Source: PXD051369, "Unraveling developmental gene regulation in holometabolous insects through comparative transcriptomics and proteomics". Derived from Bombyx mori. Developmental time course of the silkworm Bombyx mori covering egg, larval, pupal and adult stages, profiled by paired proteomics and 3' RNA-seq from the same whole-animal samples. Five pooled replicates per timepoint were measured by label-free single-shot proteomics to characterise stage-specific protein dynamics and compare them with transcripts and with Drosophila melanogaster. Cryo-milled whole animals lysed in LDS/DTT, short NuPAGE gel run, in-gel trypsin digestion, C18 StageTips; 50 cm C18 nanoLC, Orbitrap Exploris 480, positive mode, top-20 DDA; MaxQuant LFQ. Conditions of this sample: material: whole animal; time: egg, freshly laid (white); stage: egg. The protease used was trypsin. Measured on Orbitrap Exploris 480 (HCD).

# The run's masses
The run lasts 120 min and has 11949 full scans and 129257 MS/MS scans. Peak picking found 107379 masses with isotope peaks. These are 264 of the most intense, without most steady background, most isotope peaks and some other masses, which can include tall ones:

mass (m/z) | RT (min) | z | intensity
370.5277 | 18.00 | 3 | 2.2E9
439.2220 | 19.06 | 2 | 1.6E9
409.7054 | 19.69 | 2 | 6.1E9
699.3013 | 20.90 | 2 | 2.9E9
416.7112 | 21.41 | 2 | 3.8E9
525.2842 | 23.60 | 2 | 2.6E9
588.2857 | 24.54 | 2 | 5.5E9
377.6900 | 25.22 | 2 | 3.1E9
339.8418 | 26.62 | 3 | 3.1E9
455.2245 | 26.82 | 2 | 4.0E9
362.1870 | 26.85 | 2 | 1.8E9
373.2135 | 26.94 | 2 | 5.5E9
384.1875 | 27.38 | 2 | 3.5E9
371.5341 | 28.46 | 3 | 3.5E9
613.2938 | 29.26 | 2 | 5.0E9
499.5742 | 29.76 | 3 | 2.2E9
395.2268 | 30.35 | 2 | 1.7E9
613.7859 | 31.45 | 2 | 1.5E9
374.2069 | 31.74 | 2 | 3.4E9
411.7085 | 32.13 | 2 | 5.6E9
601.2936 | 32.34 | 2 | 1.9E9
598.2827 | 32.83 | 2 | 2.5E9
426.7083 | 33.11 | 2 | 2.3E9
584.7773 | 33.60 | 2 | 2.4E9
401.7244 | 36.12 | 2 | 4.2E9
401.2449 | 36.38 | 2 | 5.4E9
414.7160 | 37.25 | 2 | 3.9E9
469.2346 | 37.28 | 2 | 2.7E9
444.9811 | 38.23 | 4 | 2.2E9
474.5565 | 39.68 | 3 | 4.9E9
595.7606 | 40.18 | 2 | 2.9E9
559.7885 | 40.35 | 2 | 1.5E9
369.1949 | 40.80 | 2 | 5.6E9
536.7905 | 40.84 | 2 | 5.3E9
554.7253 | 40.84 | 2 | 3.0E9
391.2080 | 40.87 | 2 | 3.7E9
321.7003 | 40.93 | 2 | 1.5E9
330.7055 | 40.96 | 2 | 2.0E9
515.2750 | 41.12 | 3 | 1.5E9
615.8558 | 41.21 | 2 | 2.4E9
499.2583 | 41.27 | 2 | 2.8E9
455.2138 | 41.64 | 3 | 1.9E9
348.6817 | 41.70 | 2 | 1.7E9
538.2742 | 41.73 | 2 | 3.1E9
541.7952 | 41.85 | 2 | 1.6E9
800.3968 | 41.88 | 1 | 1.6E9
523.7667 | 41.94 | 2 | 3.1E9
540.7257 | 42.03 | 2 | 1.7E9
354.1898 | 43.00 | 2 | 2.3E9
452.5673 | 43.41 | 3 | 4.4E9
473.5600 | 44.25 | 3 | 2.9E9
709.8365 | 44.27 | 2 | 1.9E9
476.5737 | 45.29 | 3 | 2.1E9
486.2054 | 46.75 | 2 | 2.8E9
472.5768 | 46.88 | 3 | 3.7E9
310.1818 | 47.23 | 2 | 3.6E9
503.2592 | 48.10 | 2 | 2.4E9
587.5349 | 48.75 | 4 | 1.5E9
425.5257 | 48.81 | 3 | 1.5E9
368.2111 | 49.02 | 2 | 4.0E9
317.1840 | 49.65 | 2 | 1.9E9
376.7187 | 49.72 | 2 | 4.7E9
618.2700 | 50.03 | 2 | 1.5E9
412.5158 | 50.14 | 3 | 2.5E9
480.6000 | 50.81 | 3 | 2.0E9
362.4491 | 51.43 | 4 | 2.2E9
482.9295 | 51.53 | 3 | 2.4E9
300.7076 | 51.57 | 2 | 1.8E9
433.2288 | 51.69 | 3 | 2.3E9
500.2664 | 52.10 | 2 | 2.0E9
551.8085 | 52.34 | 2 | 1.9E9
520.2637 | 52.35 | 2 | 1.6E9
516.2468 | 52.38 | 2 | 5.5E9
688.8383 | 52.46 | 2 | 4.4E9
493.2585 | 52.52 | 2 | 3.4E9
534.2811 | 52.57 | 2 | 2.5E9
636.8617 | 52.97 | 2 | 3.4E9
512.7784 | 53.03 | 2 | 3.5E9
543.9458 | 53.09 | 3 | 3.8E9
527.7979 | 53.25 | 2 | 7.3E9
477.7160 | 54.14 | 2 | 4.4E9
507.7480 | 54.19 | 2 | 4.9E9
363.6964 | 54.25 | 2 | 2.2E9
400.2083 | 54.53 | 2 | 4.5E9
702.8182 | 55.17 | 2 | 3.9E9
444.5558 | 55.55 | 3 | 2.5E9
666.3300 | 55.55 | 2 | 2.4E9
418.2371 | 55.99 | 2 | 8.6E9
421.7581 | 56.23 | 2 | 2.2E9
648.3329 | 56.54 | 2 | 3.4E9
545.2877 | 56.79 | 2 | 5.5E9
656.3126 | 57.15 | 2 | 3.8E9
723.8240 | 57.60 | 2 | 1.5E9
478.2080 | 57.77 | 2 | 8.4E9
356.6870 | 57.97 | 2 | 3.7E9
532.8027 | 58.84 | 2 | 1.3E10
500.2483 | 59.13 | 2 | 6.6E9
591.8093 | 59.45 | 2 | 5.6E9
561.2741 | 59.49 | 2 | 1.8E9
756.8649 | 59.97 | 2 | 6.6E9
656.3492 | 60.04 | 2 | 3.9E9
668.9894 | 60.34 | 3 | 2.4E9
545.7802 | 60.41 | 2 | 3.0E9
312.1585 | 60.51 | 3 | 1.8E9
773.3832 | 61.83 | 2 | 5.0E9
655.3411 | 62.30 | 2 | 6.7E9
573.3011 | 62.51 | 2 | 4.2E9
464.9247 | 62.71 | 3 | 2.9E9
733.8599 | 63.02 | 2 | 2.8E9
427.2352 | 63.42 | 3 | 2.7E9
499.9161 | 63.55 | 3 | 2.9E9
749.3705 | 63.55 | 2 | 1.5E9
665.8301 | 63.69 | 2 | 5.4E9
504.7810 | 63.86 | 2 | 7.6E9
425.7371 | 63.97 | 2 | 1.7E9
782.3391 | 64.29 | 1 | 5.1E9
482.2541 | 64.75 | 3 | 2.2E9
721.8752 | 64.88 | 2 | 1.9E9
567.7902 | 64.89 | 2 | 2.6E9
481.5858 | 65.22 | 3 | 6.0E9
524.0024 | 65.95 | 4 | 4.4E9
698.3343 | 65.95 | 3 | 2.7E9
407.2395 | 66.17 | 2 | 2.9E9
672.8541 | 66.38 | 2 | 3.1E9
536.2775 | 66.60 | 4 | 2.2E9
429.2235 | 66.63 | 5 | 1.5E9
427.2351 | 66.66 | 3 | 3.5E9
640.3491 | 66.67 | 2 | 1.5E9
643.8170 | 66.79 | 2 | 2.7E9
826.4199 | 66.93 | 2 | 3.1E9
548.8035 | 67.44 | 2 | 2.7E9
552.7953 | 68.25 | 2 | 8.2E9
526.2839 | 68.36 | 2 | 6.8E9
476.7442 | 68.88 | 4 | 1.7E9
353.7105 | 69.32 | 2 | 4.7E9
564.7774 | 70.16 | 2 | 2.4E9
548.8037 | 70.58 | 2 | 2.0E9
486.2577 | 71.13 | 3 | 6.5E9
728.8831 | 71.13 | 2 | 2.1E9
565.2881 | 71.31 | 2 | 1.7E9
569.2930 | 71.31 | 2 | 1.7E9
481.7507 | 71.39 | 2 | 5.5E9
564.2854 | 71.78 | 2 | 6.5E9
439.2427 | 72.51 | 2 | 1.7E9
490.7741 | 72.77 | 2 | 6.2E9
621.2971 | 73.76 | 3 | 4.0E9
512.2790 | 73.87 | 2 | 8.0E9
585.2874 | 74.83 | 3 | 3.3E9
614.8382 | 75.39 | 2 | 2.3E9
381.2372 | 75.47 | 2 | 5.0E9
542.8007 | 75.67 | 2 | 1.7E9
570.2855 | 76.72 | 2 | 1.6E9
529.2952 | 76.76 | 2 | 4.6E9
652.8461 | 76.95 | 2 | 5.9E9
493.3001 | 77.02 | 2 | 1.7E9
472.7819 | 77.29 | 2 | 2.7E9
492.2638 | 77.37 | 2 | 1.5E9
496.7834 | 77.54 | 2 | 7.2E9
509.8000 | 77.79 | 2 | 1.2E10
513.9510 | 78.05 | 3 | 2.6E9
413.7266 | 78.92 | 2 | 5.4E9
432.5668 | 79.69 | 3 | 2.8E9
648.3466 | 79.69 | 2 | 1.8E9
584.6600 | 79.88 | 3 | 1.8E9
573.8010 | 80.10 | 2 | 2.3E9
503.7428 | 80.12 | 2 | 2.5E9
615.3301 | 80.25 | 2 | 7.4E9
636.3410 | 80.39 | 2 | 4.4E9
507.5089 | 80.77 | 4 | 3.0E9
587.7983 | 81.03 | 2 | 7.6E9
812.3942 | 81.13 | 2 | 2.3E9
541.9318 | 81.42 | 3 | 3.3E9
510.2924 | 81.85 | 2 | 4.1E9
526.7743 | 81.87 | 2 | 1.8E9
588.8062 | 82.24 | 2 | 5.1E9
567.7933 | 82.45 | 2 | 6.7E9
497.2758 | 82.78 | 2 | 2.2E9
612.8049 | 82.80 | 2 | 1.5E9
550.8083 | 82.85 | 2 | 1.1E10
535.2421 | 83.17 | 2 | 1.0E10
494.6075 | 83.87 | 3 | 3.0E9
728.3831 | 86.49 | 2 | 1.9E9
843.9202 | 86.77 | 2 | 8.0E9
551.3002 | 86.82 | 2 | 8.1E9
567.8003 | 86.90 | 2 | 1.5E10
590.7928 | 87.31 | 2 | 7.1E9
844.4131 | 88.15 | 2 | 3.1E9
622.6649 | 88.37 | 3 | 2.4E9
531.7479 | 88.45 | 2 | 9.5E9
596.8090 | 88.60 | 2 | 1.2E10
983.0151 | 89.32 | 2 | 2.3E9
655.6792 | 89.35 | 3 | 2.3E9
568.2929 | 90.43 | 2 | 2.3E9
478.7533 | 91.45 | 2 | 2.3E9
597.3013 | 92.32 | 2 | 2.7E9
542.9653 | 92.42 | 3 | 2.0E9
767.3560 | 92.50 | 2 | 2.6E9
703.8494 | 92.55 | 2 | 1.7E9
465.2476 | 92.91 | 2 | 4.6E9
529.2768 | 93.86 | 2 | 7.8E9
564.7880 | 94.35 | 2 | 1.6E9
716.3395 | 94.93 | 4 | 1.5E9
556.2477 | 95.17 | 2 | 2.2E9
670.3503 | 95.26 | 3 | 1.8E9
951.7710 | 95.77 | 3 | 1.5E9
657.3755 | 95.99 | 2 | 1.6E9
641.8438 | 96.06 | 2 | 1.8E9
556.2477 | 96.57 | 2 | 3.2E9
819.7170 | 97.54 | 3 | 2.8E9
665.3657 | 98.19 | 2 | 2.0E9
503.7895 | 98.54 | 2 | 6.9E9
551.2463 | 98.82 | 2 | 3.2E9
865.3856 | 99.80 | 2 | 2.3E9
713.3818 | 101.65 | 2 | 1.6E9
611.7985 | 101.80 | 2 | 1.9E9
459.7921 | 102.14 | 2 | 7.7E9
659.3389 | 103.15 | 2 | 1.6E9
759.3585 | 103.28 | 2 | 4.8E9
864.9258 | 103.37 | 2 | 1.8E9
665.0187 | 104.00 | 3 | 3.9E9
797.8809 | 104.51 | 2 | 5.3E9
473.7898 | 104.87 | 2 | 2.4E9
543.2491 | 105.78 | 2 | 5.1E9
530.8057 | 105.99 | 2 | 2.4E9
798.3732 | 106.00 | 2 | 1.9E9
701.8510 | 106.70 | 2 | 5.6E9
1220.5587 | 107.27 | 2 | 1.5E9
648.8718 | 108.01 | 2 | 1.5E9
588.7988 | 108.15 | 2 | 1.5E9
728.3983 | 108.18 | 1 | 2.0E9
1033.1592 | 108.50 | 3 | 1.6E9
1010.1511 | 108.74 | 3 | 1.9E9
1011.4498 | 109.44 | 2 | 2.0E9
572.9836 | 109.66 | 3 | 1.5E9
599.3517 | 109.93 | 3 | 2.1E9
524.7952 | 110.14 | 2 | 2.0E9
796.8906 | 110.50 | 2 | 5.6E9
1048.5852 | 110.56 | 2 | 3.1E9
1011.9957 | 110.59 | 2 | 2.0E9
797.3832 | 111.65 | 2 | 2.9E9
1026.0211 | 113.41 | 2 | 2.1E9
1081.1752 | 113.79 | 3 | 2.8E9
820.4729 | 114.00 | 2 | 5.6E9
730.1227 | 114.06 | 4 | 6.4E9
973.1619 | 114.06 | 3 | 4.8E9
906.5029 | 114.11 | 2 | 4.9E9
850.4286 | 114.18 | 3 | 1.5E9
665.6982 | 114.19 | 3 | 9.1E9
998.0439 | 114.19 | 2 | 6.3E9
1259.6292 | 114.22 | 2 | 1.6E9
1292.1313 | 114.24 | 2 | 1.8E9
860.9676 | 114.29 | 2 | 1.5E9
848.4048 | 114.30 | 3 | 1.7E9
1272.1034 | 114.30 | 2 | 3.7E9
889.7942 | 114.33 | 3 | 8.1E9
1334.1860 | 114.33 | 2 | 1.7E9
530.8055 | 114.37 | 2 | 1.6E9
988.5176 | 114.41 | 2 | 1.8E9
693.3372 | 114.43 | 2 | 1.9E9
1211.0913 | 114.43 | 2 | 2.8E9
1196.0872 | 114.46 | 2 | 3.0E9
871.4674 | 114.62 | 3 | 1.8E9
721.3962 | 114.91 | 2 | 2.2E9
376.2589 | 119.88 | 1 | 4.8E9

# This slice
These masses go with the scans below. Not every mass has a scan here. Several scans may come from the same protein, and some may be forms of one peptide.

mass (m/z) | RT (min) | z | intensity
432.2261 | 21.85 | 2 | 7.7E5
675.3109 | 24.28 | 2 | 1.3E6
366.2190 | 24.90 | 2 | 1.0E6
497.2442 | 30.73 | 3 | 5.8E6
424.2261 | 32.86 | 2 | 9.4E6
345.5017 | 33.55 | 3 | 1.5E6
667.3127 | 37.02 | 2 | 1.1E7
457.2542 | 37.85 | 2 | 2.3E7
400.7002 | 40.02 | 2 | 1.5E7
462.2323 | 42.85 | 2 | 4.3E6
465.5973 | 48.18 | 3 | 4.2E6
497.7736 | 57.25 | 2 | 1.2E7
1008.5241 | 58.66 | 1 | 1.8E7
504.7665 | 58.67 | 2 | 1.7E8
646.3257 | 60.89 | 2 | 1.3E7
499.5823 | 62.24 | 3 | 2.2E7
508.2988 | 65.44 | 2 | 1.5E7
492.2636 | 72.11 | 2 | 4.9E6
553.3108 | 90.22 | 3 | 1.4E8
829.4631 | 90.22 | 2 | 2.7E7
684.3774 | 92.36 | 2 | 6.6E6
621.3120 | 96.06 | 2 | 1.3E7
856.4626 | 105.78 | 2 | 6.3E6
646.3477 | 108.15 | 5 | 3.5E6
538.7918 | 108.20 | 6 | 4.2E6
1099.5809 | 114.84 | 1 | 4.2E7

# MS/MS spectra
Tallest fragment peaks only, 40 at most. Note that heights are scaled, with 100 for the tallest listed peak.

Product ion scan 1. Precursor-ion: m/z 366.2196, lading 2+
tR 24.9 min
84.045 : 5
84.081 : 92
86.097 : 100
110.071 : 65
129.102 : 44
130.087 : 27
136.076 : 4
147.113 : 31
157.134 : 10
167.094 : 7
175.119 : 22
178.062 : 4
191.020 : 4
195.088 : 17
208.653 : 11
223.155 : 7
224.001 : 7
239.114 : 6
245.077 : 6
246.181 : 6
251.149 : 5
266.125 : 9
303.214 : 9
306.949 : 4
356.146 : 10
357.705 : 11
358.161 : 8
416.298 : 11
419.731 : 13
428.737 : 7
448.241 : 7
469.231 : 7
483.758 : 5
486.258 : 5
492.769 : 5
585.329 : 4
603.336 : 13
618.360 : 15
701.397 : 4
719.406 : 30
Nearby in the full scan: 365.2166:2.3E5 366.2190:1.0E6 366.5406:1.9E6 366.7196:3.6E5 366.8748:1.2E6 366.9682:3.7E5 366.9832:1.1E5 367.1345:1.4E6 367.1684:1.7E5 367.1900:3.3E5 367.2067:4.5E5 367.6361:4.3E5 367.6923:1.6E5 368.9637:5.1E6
Marked peaks: [(84.081, "imm. K-NH3"), (86.097, "imm. L/I"), (129.102, "y1-H2O+"), (130.087, "y1-NH3+"), (147.113, "y1+"), (357.705, "parent-NH3++"), (585.329, "b6+")]
Peptide candidates: {"SIGDVLK": 0.30, "LSGVIDK": 0.05, "anything else": 0.65}

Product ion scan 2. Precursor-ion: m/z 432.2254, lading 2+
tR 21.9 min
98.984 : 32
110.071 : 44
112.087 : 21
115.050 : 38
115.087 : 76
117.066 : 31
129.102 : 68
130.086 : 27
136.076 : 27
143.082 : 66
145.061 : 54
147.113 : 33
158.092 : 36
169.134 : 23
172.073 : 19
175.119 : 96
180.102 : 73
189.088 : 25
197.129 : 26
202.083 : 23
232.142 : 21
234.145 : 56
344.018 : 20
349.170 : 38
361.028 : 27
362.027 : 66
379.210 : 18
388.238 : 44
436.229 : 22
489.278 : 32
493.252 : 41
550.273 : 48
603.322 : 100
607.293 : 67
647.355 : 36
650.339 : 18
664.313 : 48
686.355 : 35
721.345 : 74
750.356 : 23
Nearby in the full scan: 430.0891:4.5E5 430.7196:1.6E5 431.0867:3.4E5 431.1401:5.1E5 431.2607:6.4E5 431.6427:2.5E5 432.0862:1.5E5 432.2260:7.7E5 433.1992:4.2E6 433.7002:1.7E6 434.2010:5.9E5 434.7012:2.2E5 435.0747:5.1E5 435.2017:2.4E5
Marked peaks: [(112.087, "imm. R-NH3"), (158.092, "y1-NH3+"), (175.119, "y1+"), (197.129, "b2-CH4SO+"), (489.278, "y4+"), (603.322, "y5+"), (686.355, "y6-CH4SO+"), (750.356, "y6+")]
Peptide candidates: {"IM[+15.9949]NTNVR": 0.50, "LM[+15.9949]NTNVR": 0.50}

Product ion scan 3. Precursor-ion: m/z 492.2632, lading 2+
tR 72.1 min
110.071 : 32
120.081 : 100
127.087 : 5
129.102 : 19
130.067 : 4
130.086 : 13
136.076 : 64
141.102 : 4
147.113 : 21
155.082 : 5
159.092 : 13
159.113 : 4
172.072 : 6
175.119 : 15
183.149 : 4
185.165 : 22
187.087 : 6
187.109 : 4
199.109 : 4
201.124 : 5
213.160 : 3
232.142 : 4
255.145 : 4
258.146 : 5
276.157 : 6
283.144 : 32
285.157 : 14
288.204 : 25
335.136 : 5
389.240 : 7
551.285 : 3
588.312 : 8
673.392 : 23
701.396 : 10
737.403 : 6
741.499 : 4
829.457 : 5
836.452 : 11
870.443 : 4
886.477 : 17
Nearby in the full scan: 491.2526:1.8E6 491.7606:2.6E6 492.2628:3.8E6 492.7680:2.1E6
Marked peaks: [(120.081, "imm. F"), (129.102, "y1-H2O+"), (130.086, "y1-NH3+"), (136.076, "imm. Y"), (147.113, "y1+"), (172.072, "GN internal"), (258.146, "y2-H2O+"), (276.157, "y2+"), (283.144, "a2+"), (285.157, "GNL internal"), (335.136, "YGN internal"), (389.240, "y3+"), (673.392, "y6+"), (836.452, "y7+")]
Peptide candidates: {"FYGNLLEK": 0.99}

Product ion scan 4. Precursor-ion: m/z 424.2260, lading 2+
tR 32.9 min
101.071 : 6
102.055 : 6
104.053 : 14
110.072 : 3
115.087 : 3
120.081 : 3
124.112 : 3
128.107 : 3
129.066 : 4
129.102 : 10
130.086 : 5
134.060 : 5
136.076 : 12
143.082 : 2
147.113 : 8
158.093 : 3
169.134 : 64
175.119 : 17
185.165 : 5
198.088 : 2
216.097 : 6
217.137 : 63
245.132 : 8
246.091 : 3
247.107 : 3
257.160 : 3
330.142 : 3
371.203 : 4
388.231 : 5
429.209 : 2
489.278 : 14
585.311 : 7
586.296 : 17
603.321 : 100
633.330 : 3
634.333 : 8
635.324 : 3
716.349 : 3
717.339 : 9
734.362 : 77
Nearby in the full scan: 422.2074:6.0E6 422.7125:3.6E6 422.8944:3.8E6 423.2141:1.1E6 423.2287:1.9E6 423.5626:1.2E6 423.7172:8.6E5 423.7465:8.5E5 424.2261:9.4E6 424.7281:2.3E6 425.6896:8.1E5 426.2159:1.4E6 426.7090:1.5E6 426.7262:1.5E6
Marked peaks: [(104.053, "imm. M"), (158.093, "y1-NH3+"), (175.119, "y1+"), (198.088, "NT-H2O internal"), (216.097, "NT internal"), (217.137, "a2+"), (245.132, "b2+"), (246.091, "MN internal"), (257.160, "y2-NH3+"), (330.142, "NTN internal"), (371.203, "y3-NH3+"), (388.231, "y3+"), (429.209, "NTNV internal"), (489.278, "y4+"), (585.311, "y5-H2O+"), (586.296, "y5-NH3+"), (603.321, "y5+"), (716.349, "y6-H2O+"), (717.339, "y6-NH3+"), (734.362, "y6+")]
Peptide candidates: {"IMNTNVR": 0.50, "LMNTNVR": 0.50}

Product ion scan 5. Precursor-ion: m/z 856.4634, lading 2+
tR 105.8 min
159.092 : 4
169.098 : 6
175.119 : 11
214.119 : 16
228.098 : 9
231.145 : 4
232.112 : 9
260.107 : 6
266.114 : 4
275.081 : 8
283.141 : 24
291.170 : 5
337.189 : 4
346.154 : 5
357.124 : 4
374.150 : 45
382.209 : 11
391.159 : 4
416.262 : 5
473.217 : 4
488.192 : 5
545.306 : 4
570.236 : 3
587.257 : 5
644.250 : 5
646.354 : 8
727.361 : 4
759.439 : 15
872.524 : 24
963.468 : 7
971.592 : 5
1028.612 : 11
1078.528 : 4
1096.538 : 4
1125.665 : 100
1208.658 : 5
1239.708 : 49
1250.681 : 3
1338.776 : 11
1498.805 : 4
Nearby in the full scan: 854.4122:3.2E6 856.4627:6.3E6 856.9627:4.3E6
Marked peaks: [(175.119, "y1+"), (214.119, "b2+"), (232.112, "C[+57.0215]V-CO internal"), (260.107, "C[+57.0215]V internal"), (275.081, "NC[+57.0215] internal"), (346.154, "a3+"), (357.124, "b3-NH3+"), (374.150, "b3+"), (416.262, "y3+"), (473.217, "b4+"), (488.192, "NC[+57.0215]VN internal"), (545.306, "y4+"), (570.236, "b5-NH3+"), (587.257, "b5+"), (646.354, "y5+"), (759.439, "y6+"), (872.524, "y7+"), (971.592, "y8+"), (1028.612, "y9+"), (1125.665, "y10+"), (1239.708, "y11+"), (1338.776, "y12+"), (1498.805, "y13+")]
Peptide candidates: {"VNC[+57.0215]VNPGVILTELQR": 0.99}

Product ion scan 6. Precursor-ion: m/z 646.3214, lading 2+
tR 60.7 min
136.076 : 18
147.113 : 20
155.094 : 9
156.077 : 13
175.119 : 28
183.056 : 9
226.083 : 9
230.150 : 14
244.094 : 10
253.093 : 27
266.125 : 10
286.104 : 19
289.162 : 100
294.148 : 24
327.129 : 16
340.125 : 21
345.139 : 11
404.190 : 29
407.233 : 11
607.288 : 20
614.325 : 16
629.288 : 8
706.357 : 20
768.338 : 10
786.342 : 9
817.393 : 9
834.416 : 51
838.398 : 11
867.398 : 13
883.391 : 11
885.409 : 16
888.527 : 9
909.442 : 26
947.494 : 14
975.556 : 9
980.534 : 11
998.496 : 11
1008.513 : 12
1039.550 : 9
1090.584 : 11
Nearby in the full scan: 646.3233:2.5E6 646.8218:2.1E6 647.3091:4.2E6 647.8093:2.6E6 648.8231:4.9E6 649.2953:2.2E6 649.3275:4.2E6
Marked peaks: [(175.119, "y1+"), (226.083, "b2-H2O+"), (244.094, "b2+"), (327.129, "b3-H2O+"), (345.139, "b3+"), (607.288, "y5+"), (706.357, "y6+"), (817.393, "y7-NH3+"), (834.416, "y7+"), (947.494, "y8+")]
Peptide candidates: {"ENTIQVMTAER": 0.99}

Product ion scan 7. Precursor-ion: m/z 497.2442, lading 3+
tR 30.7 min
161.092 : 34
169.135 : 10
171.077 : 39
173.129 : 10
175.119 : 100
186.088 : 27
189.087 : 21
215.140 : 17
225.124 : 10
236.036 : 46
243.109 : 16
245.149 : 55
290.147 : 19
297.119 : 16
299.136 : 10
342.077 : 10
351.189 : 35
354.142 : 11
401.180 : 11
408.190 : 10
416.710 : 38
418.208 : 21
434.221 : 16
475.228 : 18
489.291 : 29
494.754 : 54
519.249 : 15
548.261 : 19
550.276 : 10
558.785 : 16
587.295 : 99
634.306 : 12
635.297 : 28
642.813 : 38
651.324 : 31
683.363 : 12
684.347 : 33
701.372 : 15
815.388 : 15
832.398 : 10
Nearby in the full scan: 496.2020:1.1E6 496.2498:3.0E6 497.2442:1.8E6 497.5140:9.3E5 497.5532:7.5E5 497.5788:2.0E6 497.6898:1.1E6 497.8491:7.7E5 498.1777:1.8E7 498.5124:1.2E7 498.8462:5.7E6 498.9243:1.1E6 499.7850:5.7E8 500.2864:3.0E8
Marked peaks: [(161.092, "a2+"), (171.077, "b2-H2O+"), (175.119, "y1+"), (186.088, "QG internal"), (189.087, "b2+"), (243.109, "GQG internal"), (245.149, "y4++"), (299.136, "b3-H2O+"), (351.189, "y6++"), (416.710, "y7++"), (489.291, "y4+"), (494.754, "y9++"), (550.276, "y10-NH3++"), (558.785, "y10++"), (587.295, "y11++"), (642.813, "y12-NH3++"), (651.324, "y12++"), (683.363, "y6-H2O+"), (684.347, "y6-NH3+"), (701.372, "y6+"), (815.388, "y7-NH3+")]
Peptide candidates: {"STQGQGVMPDGTRR": 0.99}

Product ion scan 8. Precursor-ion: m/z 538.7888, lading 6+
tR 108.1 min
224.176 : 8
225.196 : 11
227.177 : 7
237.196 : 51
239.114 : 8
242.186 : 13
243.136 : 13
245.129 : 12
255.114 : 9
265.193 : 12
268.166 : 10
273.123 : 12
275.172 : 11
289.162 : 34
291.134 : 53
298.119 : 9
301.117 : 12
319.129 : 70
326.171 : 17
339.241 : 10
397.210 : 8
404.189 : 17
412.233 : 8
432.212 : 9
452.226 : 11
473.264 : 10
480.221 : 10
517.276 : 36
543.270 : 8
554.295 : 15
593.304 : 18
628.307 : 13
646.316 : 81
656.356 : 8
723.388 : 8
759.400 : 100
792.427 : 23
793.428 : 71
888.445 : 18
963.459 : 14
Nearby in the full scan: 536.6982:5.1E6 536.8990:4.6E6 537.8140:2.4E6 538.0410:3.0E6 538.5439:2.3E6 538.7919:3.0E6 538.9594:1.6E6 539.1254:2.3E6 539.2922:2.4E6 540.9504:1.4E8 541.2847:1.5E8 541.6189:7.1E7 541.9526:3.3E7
Marked peaks: [(224.176, "b2-H2O+"), (242.186, "b2+"), (275.172, "y3+"), (339.241, "b3+"), (397.210, "y7++"), (412.233, "y4+"), (543.270, "y5+"), (656.356, "y6+"), (793.428, "y7+")]
Peptide candidates: {"KLPLDEFVTHNVPLKEINEAFHLMHAGK": 0.90}

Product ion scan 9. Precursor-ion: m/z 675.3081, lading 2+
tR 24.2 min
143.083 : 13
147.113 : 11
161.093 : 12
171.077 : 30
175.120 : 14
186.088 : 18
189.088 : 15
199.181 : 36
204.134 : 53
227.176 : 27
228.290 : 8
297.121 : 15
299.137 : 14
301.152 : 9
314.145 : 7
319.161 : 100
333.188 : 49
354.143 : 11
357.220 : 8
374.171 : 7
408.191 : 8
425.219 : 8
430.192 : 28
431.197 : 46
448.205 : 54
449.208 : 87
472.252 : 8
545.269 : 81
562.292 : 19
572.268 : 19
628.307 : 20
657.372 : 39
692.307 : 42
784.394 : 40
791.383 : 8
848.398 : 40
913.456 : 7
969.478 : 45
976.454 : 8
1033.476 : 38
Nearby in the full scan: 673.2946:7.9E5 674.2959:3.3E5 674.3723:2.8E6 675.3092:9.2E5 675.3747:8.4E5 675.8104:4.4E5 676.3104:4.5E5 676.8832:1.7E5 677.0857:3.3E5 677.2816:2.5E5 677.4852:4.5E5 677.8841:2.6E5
Marked peaks: [(161.093, "a2+"), (171.077, "b2-H2O+"), (175.120, "y1+"), (189.088, "b2+"), (299.137, "b3-H2O+"), (314.145, "QGQ internal"), (333.188, "y3+"), (374.171, "b4+"), (431.197, "y4-NH3+"), (545.269, "y5+"), (572.268, "y11-H2O++"), (628.307, "y6-CH4SO+"), (692.307, "y6+"), (784.394, "y8-CH4SO+"), (791.383, "y7+"), (848.398, "y8+"), (969.478, "y10-CH4SO+"), (976.454, "y9+"), (1033.476, "y10+")]
Peptide candidates: {"STQGQGVM[+15.9949]PDGTR": 0.99}

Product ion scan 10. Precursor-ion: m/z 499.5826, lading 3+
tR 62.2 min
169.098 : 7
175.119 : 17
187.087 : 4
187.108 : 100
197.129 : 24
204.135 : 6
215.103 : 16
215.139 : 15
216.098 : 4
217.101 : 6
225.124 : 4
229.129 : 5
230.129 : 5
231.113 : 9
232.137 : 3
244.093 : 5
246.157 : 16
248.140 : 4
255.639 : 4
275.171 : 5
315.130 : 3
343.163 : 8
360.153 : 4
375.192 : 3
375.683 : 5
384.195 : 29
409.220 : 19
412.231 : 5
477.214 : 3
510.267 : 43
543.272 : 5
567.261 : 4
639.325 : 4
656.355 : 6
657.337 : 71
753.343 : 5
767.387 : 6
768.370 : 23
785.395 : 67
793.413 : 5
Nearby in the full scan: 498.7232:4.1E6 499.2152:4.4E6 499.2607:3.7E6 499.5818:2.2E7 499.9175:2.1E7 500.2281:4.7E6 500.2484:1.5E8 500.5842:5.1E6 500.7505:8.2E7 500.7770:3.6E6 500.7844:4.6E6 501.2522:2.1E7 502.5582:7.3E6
Relative to scan 8, this peptide measures about 1730.96 Da lighter. Shared peaks include that scan's y3+, y4+, y5+, y6+ and y7+.
Marked peaks: [(187.108, "y2-NH3+"), (204.135, "y2+"), (215.139, "a2+"), (225.124, "b2-H2O+"), (275.171, "y3+"), (315.130, "NEA internal"), (412.231, "y4+"), (543.272, "y5+"), (639.325, "y6-NH3+"), (656.355, "y6+"), (793.413, "y7+")]
Peptide candidates: {"EINEAFHLMHAGK": 0.99}

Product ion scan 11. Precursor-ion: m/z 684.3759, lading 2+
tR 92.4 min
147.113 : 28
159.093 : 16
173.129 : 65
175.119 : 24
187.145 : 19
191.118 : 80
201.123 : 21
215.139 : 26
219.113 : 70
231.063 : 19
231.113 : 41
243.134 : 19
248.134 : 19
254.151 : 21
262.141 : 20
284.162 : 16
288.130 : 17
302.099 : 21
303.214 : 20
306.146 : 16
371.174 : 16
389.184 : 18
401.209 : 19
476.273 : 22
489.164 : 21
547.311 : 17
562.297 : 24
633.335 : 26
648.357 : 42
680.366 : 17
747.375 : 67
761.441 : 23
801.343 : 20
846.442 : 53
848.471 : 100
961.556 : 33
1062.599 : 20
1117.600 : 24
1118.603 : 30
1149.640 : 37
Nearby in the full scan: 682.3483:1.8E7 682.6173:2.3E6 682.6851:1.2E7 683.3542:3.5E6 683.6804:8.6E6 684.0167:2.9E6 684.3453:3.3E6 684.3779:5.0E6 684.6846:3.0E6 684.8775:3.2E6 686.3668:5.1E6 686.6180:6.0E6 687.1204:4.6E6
Marked peaks: [(147.113, "y1+"), (173.129, "LS-CO internal"), (187.145, "TL-CO internal"), (191.118, "a2+"), (201.123, "LS internal"), (215.139, "TL internal"), (219.113, "b2+"), (306.146, "b3+"), (389.184, "b4-H2O+"), (476.273, "y4+"), (547.311, "y5+"), (648.357, "y6+"), (761.441, "y7+"), (848.471, "y8+"), (961.556, "y9+"), (1062.599, "y10+"), (1149.640, "y11+")]
Peptide candidates: {"FASTLSITADLTK": 0.99}
Probable second peptide in the scan: QFNDALELGTIVNASGDRK/3 at m/z 683.35, with y2+ 303.214, y5+ 562.297, y6+ 633.335, y7+ 747.375, y8+ 846.442, y11+ 1117.600

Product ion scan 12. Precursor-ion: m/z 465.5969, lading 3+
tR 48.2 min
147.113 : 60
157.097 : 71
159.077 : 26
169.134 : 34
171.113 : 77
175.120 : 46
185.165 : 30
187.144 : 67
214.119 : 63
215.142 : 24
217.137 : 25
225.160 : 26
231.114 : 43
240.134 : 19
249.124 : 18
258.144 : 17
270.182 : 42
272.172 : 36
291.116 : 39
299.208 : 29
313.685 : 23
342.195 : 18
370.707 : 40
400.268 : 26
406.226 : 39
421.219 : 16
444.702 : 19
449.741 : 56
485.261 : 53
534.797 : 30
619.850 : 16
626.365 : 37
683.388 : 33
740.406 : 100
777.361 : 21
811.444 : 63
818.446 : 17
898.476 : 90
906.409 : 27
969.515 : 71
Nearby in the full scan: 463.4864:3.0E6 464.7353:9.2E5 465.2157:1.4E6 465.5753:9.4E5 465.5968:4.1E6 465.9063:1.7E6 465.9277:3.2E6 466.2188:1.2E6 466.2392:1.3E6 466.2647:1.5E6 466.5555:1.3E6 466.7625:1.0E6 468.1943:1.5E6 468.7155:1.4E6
Marked peaks: [(157.097, "b2+"), (159.077, "AS internal"), (171.113, "GL internal"), (175.120, "y1+"), (214.119, "b3+"), (240.134, "EK-H2O internal"), (258.144, "EK internal"), (270.182, "VGL internal"), (272.172, "y2+"), (313.685, "y5++"), (342.195, "y6++"), (370.707, "y7++"), (400.268, "y3+"), (406.226, "y8++"), (449.741, "y9++"), (485.261, "y10++"), (534.797, "y11++"), (619.850, "y13++"), (626.365, "y5+"), (683.388, "y6+"), (740.406, "y7+"), (811.444, "y8+"), (898.476, "y9+"), (969.515, "y10+")]
Peptide candidates: {"GVGLVASAGGPEKPR": 0.99}

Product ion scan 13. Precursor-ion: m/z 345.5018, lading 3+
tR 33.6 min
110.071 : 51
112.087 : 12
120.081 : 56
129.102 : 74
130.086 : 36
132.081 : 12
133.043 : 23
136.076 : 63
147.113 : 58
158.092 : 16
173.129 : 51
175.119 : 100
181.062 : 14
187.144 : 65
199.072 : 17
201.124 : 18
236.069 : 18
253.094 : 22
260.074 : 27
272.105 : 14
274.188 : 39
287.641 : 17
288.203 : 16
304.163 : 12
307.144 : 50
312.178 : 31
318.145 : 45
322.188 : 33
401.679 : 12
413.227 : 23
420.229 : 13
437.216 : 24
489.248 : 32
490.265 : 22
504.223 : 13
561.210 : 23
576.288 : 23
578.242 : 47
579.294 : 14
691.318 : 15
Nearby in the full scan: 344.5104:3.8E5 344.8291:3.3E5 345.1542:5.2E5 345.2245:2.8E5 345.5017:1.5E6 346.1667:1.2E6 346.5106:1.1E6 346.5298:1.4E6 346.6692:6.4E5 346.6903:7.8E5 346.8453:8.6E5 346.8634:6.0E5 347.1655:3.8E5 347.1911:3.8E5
Marked peaks: [(110.071, "imm. H"), (112.087, "imm. R-NH3"), (136.076, "imm. Y"), (158.092, "y1-NH3+"), (175.119, "y1+"), (187.144, "a2+"), (312.178, "y2+"), (401.679, "y6-H2O++"), (413.227, "y3+"), (576.288, "y4+"), (691.318, "y5+")]
Peptide candidates: {"TIEDYTHR": 0.99}

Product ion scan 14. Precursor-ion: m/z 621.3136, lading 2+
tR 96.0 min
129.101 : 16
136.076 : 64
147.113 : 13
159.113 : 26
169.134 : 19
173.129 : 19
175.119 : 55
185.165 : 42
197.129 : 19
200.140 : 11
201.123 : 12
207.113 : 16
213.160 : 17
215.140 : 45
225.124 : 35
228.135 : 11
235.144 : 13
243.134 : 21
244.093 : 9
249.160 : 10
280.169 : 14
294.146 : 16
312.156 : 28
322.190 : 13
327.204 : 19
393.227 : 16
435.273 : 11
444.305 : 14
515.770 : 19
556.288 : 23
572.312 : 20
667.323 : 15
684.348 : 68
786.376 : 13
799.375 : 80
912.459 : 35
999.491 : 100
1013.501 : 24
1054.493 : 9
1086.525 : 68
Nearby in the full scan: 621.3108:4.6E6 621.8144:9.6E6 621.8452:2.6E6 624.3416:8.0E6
Marked peaks: -
Peptide candidates: none found

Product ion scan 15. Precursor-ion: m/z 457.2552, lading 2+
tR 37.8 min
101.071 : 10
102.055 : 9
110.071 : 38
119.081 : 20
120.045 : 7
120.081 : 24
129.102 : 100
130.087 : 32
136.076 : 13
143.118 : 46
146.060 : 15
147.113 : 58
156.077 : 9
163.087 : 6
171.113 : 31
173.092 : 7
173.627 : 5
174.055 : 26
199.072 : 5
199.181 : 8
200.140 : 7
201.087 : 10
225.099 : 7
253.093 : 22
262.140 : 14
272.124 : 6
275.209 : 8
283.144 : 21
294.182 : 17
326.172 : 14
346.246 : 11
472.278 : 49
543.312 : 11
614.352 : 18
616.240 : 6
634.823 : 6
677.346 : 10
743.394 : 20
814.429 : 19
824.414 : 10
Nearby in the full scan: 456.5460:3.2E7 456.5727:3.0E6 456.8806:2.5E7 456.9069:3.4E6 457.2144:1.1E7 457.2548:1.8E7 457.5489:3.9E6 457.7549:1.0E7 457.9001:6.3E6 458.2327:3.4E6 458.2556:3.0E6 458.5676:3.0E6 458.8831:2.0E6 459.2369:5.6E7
Marked peaks: [(102.055, "imm. E"), (129.102, "y1-H2O+"), (130.087, "y1-NH3+"), (143.118, "a2+"), (147.113, "y1+"), (171.113, "b2+"), (262.140, "y2+"), (272.124, "AEA internal"), (326.172, "PLD internal"), (472.278, "y4+"), (543.312, "y5+"), (614.352, "y6+"), (743.394, "y7+"), (814.429, "y8+")]
Peptide candidates: {"VAEAAPLDK": 0.99}

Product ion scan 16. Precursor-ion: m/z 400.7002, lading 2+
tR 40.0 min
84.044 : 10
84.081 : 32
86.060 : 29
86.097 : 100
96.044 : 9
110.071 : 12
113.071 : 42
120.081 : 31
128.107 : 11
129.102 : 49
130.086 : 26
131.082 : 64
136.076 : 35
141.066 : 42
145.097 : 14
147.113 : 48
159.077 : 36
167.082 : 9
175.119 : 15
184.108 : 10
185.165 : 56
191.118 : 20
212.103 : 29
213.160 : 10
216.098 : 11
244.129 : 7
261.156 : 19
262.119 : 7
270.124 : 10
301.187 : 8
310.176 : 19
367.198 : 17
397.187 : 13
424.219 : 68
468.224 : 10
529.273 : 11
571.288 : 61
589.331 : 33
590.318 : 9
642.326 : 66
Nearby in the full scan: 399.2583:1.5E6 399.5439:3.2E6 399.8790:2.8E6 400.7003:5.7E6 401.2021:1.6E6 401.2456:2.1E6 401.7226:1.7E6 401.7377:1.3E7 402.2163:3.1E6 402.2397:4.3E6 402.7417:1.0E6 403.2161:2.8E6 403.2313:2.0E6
Marked peaks: [(84.081, "imm. K-NH3"), (120.081, "imm. F"), (129.102, "y1-H2O+"), (130.086, "y1-NH3+"), (131.082, "a2+"), (136.076, "imm. Y"), (141.066, "b2-H2O+"), (147.113, "y1+"), (159.077, "b2+"), (212.103, "b3-H2O+"), (262.119, "FGG internal"), (310.176, "y2+"), (367.198, "y3+"), (424.219, "y4+"), (571.288, "y5+"), (642.326, "y6+")]
Peptide candidates: {"GTAFGGYK": 0.99}

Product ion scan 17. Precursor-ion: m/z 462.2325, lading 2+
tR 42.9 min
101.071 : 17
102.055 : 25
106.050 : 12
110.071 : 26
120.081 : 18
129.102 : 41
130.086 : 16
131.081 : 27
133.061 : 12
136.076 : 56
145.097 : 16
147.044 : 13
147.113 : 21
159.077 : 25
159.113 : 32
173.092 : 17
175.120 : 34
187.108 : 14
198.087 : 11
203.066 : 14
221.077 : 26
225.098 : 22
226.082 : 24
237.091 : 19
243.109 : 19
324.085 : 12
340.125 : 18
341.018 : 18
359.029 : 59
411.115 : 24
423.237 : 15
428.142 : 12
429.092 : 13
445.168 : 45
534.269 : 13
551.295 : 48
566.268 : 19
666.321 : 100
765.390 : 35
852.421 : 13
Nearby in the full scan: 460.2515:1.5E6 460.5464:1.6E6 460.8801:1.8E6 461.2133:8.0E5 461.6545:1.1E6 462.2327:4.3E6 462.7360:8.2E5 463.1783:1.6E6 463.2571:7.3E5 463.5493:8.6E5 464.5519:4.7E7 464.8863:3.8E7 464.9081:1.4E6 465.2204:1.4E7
Marked peaks: [(101.071, "imm. Q"), (120.081, "imm. F"), (131.081, "a2+"), (159.077, "b2+"), (175.120, "y1+"), (423.237, "y3+"), (534.269, "y4-NH3+"), (551.295, "y4+"), (666.321, "y5+"), (765.390, "y6+"), (852.421, "y7+")]
Peptide candidates: {"ASVDQFTR": 0.99}

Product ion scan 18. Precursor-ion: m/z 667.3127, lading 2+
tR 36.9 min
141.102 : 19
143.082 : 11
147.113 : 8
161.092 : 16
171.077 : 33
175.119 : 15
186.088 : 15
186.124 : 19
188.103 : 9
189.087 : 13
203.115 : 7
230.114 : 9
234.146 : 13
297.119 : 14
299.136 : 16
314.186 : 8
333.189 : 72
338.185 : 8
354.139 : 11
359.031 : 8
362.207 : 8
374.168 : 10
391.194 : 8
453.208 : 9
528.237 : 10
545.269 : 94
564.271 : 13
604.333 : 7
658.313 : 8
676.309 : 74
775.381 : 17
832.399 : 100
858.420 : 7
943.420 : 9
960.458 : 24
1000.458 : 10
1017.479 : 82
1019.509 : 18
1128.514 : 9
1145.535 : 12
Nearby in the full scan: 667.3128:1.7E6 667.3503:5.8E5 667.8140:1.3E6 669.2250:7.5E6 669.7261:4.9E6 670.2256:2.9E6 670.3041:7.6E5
Compared with scan 9, the neutral mass is about 15.99 Da lighter. Recurring here: scan 9's b2+, b4+, y1+, y3+ and y5+. Moved by the same mass: that scan's y6+ to 676.309, y7+ to 775.381, y8+ to 832.399, y9+ to 960.458, y10+ to 1017.479.
Marked peaks: [(161.092, "a2+"), (171.077, "b2-H2O+"), (175.119, "y1+"), (186.088, "QG internal"), (189.087, "b2+"), (230.114, "TQ internal"), (299.136, "b3-H2O+"), (333.189, "y3+"), (374.168, "b4+"), (528.237, "y5-NH3+"), (545.269, "y5+"), (564.271, "y11-H2O++"), (658.313, "b7+"), (676.309, "y6+"), (775.381, "y7+"), (832.399, "y8+"), (960.458, "y9+"), (1000.458, "y10-NH3+"), (1017.479, "y10+"), (1128.514, "y11-NH3+"), (1145.535, "y11+")]
Peptide candidates: {"STQGQGVMPDGTR": 0.99}

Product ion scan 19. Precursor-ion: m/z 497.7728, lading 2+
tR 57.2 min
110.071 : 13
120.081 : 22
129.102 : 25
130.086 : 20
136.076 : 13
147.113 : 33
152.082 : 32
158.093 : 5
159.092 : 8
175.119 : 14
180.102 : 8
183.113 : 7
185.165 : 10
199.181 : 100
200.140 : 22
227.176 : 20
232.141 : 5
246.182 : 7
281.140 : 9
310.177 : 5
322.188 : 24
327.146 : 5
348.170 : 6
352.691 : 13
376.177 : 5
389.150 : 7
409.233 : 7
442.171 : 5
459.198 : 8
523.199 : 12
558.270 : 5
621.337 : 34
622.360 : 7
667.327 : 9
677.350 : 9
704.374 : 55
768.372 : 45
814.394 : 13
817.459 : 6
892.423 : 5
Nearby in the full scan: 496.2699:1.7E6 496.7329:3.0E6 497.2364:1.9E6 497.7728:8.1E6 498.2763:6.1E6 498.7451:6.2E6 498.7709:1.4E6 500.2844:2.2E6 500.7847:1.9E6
Marked peaks: [(120.081, "imm. F"), (129.102, "y1-H2O+"), (130.086, "y1-NH3+"), (147.113, "y1+"), (199.181, "a2+"), (227.176, "b2+"), (246.182, "y2+"), (376.177, "y7-NH3++"), (621.337, "y6+"), (704.374, "y7-CH4SO+"), (768.372, "y7+"), (817.459, "y8-CH4SO+")]
Peptide candidates: {"LIM[+15.9949]GGNFVK": 0.75, "anything else": 0.25}

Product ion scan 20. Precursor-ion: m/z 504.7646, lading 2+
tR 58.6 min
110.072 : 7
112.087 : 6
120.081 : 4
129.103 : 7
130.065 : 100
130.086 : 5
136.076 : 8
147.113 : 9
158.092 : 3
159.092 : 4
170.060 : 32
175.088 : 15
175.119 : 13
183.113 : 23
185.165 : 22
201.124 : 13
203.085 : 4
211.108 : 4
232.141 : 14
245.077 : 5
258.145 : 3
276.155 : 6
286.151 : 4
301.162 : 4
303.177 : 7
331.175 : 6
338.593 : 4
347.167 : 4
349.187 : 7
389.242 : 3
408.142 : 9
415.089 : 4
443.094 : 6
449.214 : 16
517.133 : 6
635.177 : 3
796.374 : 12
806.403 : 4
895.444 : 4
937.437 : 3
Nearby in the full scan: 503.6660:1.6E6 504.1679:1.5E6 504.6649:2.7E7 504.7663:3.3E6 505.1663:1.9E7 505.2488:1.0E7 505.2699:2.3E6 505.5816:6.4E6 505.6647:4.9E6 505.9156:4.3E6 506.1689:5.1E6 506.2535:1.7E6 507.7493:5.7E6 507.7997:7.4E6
Marked peaks: [(129.103, "y1-H2O+"), (130.086, "y1-NH3+"), (136.076, "imm. Y"), (147.113, "y1+"), (185.165, "a2+"), (258.145, "y2-H2O+"), (276.155, "y2+"), (389.242, "y3+"), (796.374, "y6+"), (895.444, "y7+")]
Peptide candidates: {"LVDEYLEK": 0.99}

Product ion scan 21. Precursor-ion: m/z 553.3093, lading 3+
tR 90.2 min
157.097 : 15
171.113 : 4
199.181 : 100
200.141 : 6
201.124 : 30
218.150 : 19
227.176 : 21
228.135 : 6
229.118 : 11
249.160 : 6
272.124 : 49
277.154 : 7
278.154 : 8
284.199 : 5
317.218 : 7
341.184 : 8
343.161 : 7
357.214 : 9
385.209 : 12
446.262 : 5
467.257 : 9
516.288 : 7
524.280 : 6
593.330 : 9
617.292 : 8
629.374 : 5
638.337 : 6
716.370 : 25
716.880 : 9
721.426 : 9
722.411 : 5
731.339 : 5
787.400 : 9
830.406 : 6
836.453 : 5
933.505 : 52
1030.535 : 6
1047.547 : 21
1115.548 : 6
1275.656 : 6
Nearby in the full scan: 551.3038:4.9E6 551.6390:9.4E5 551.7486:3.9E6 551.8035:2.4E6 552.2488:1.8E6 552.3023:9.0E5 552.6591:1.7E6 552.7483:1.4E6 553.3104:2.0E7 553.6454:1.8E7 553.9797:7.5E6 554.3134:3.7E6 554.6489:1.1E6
Marked peaks: [(157.097, "GV internal"), (171.113, "IG internal"), (199.181, "a2+"), (200.141, "y2-H2O+"), (201.124, "y2-NH3+"), (218.150, "y2+"), (227.176, "b2+"), (228.135, "IN internal"), (229.118, "DI internal"), (272.124, "GVD internal"), (284.199, "b3+"), (317.218, "y3+"), (341.184, "PDK internal"), (343.161, "DIN internal"), (385.209, "IGVD internal"), (446.262, "y4+"), (467.257, "y8++"), (524.280, "y9++"), (593.330, "y5+"), (617.292, "PDKFE internal"), (638.337, "y11++"), (721.426, "y6+"), (836.453, "y7+"), (933.505, "y8+"), (1047.547, "y9+"), (1275.656, "y11+")]
Peptide candidates: {"IIGVDINPDKFEVAK": 0.99}

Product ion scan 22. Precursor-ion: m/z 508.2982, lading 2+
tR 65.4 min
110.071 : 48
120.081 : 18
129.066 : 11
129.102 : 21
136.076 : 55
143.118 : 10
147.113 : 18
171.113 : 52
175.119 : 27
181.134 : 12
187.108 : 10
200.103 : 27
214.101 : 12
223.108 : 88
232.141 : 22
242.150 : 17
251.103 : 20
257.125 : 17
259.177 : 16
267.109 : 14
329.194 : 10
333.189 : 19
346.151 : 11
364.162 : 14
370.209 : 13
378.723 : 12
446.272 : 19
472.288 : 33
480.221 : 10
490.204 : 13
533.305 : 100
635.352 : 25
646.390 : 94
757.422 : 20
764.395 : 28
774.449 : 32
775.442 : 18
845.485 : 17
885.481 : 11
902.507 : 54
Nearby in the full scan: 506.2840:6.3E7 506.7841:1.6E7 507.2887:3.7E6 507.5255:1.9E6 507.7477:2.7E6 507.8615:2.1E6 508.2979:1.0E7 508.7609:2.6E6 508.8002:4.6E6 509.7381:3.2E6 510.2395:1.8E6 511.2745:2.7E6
Marked peaks: [(129.066, "GA internal"), (143.118, "a2+"), (171.113, "b2+"), (175.119, "y1+"), (200.103, "AQ internal"), (232.141, "y2+"), (242.150, "b3+"), (257.125, "GAQ internal"), (333.189, "y3+"), (370.209, "b4+"), (378.723, "y7-H2O++"), (446.272, "y4+"), (533.305, "y5+"), (646.390, "y6+"), (757.422, "y7-NH3+"), (774.449, "y7+"), (845.485, "y8+"), (885.481, "y9-NH3+"), (902.507, "y9+")]
Peptide candidates: {"LGAQLSLTGR": 0.99}

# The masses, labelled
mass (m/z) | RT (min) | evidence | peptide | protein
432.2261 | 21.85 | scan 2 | IM[+15.9949]NTNVR (I or L uncertain) | Short-chain dehydrogenease/reductase (Q2F652)
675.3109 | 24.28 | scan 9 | STQGQGVM[+15.9949]PDGTR | S-(hydroxymethyl)glutathione dehydrogenase (A0A8R2QUW6)
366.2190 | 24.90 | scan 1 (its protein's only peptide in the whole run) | SIGDVLK (only a guess) | Beta-alanine-activating enzyme (A0A8R2ARB1), if the peptide is right (rests on one peptide)
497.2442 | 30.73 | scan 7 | STQGQGVMPDGTRR | S-(hydroxymethyl)glutathione dehydrogenase (A0A8R2QUW6)
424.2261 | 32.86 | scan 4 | IMNTNVR (I or L uncertain) | Short-chain dehydrogenease/reductase (Q2F652)
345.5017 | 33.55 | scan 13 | TIEDYTHR | Probable ATP-dependent RNA helicase DDX23 (A0A8R2AJZ7)
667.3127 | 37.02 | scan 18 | STQGQGVMPDGTR | S-(hydroxymethyl)glutathione dehydrogenase (A0A8R2QUW6)
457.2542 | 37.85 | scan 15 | VAEAAPLDK | S-(hydroxymethyl)glutathione dehydrogenase (A0A8R2QUW6)
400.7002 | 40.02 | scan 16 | GTAFGGYK | S-(hydroxymethyl)glutathione dehydrogenase (A0A8R2QUW6)
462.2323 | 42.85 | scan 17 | ASVDQFTR | Short-chain dehydrogenease/reductase (Q2F652)
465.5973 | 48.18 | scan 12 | GVGLVASAGGPEKPR | Pre-mRNA polyadenylation factor Fip1 domain-containing protein (A0A8R2ANE5)
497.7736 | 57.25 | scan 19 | LIM[+15.9949]GGNFVK (uncertain) | -
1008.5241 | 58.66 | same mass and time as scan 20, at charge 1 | LVDEYLEK | S-(hydroxymethyl)glutathione dehydrogenase (A0A8R2QUW6)
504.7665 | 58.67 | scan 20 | LVDEYLEK | S-(hydroxymethyl)glutathione dehydrogenase (A0A8R2QUW6)
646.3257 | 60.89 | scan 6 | ENTIQVMTAER | Pre-mRNA polyadenylation factor Fip1 domain-containing protein (A0A8R2ANE5)
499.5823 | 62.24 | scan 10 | EINEAFHLMHAGK | S-(hydroxymethyl)glutathione dehydrogenase (A0A8R2QUW6)
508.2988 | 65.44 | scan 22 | LGAQLSLTGR | Short-chain dehydrogenease/reductase (Q2F652)
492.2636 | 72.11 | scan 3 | FYGNLLEK | Probable ATP-dependent RNA helicase DDX23 (A0A8R2AJZ7)
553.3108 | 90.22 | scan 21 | IIGVDINPDKFEVAK | S-(hydroxymethyl)glutathione dehydrogenase (A0A8R2QUW6)
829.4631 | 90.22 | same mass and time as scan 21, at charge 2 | IIGVDINPDKFEVAK | S-(hydroxymethyl)glutathione dehydrogenase (A0A8R2QUW6)
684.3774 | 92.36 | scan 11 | FASTLSITADLTK | Short-chain dehydrogenease/reductase (Q2F652)
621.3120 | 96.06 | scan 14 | not assigned | -
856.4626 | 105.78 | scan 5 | VNC[+57.0215]VNPGVILTELQR | Short-chain dehydrogenease/reductase (Q2F652)
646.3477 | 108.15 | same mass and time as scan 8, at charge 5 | KLPLDEFVTHNVPLKEINEAFHLMHAGK | S-(hydroxymethyl)glutathione dehydrogenase (A0A8R2QUW6)
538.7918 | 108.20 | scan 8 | KLPLDEFVTHNVPLKEINEAFHLMHAGK | S-(hydroxymethyl)glutathione dehydrogenase (A0A8R2QUW6)
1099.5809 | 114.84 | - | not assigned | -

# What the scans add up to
- Scans 2, 4, 5, 11, 17 and 22: 5 peptides of Short-chain dehydrogenease/reductase (692844, Q2F652). These scans cover residues 28-37, 52-64, 108-114, 157-164 and 177-191 of its 254 residues.
- Scans 3 and 13: 2 peptides of Probable ATP-dependent RNA helicase DDX23 (101737477, A0A8R2AJZ7). These scans cover residues 312-319 and 736-743 of its 812 residues.
- Scans 6 and 12: 2 peptides of Pre-mRNA polyadenylation factor Fip1 domain-containing protein (A0A8R2ANE5). These scans cover residues 118-132 and 246-256 of its 446 residues.
- Scans 7, 8, 9, 10, 15, 16, 18, 20 and 21: 8 peptides of S-(hydroxymethyl)glutathione dehydrogenase (733095, A0A8R2QUW6). These scans cover residues 129-142, 173-181, 232-246, 329-336 and 344-379 of its 387 residues.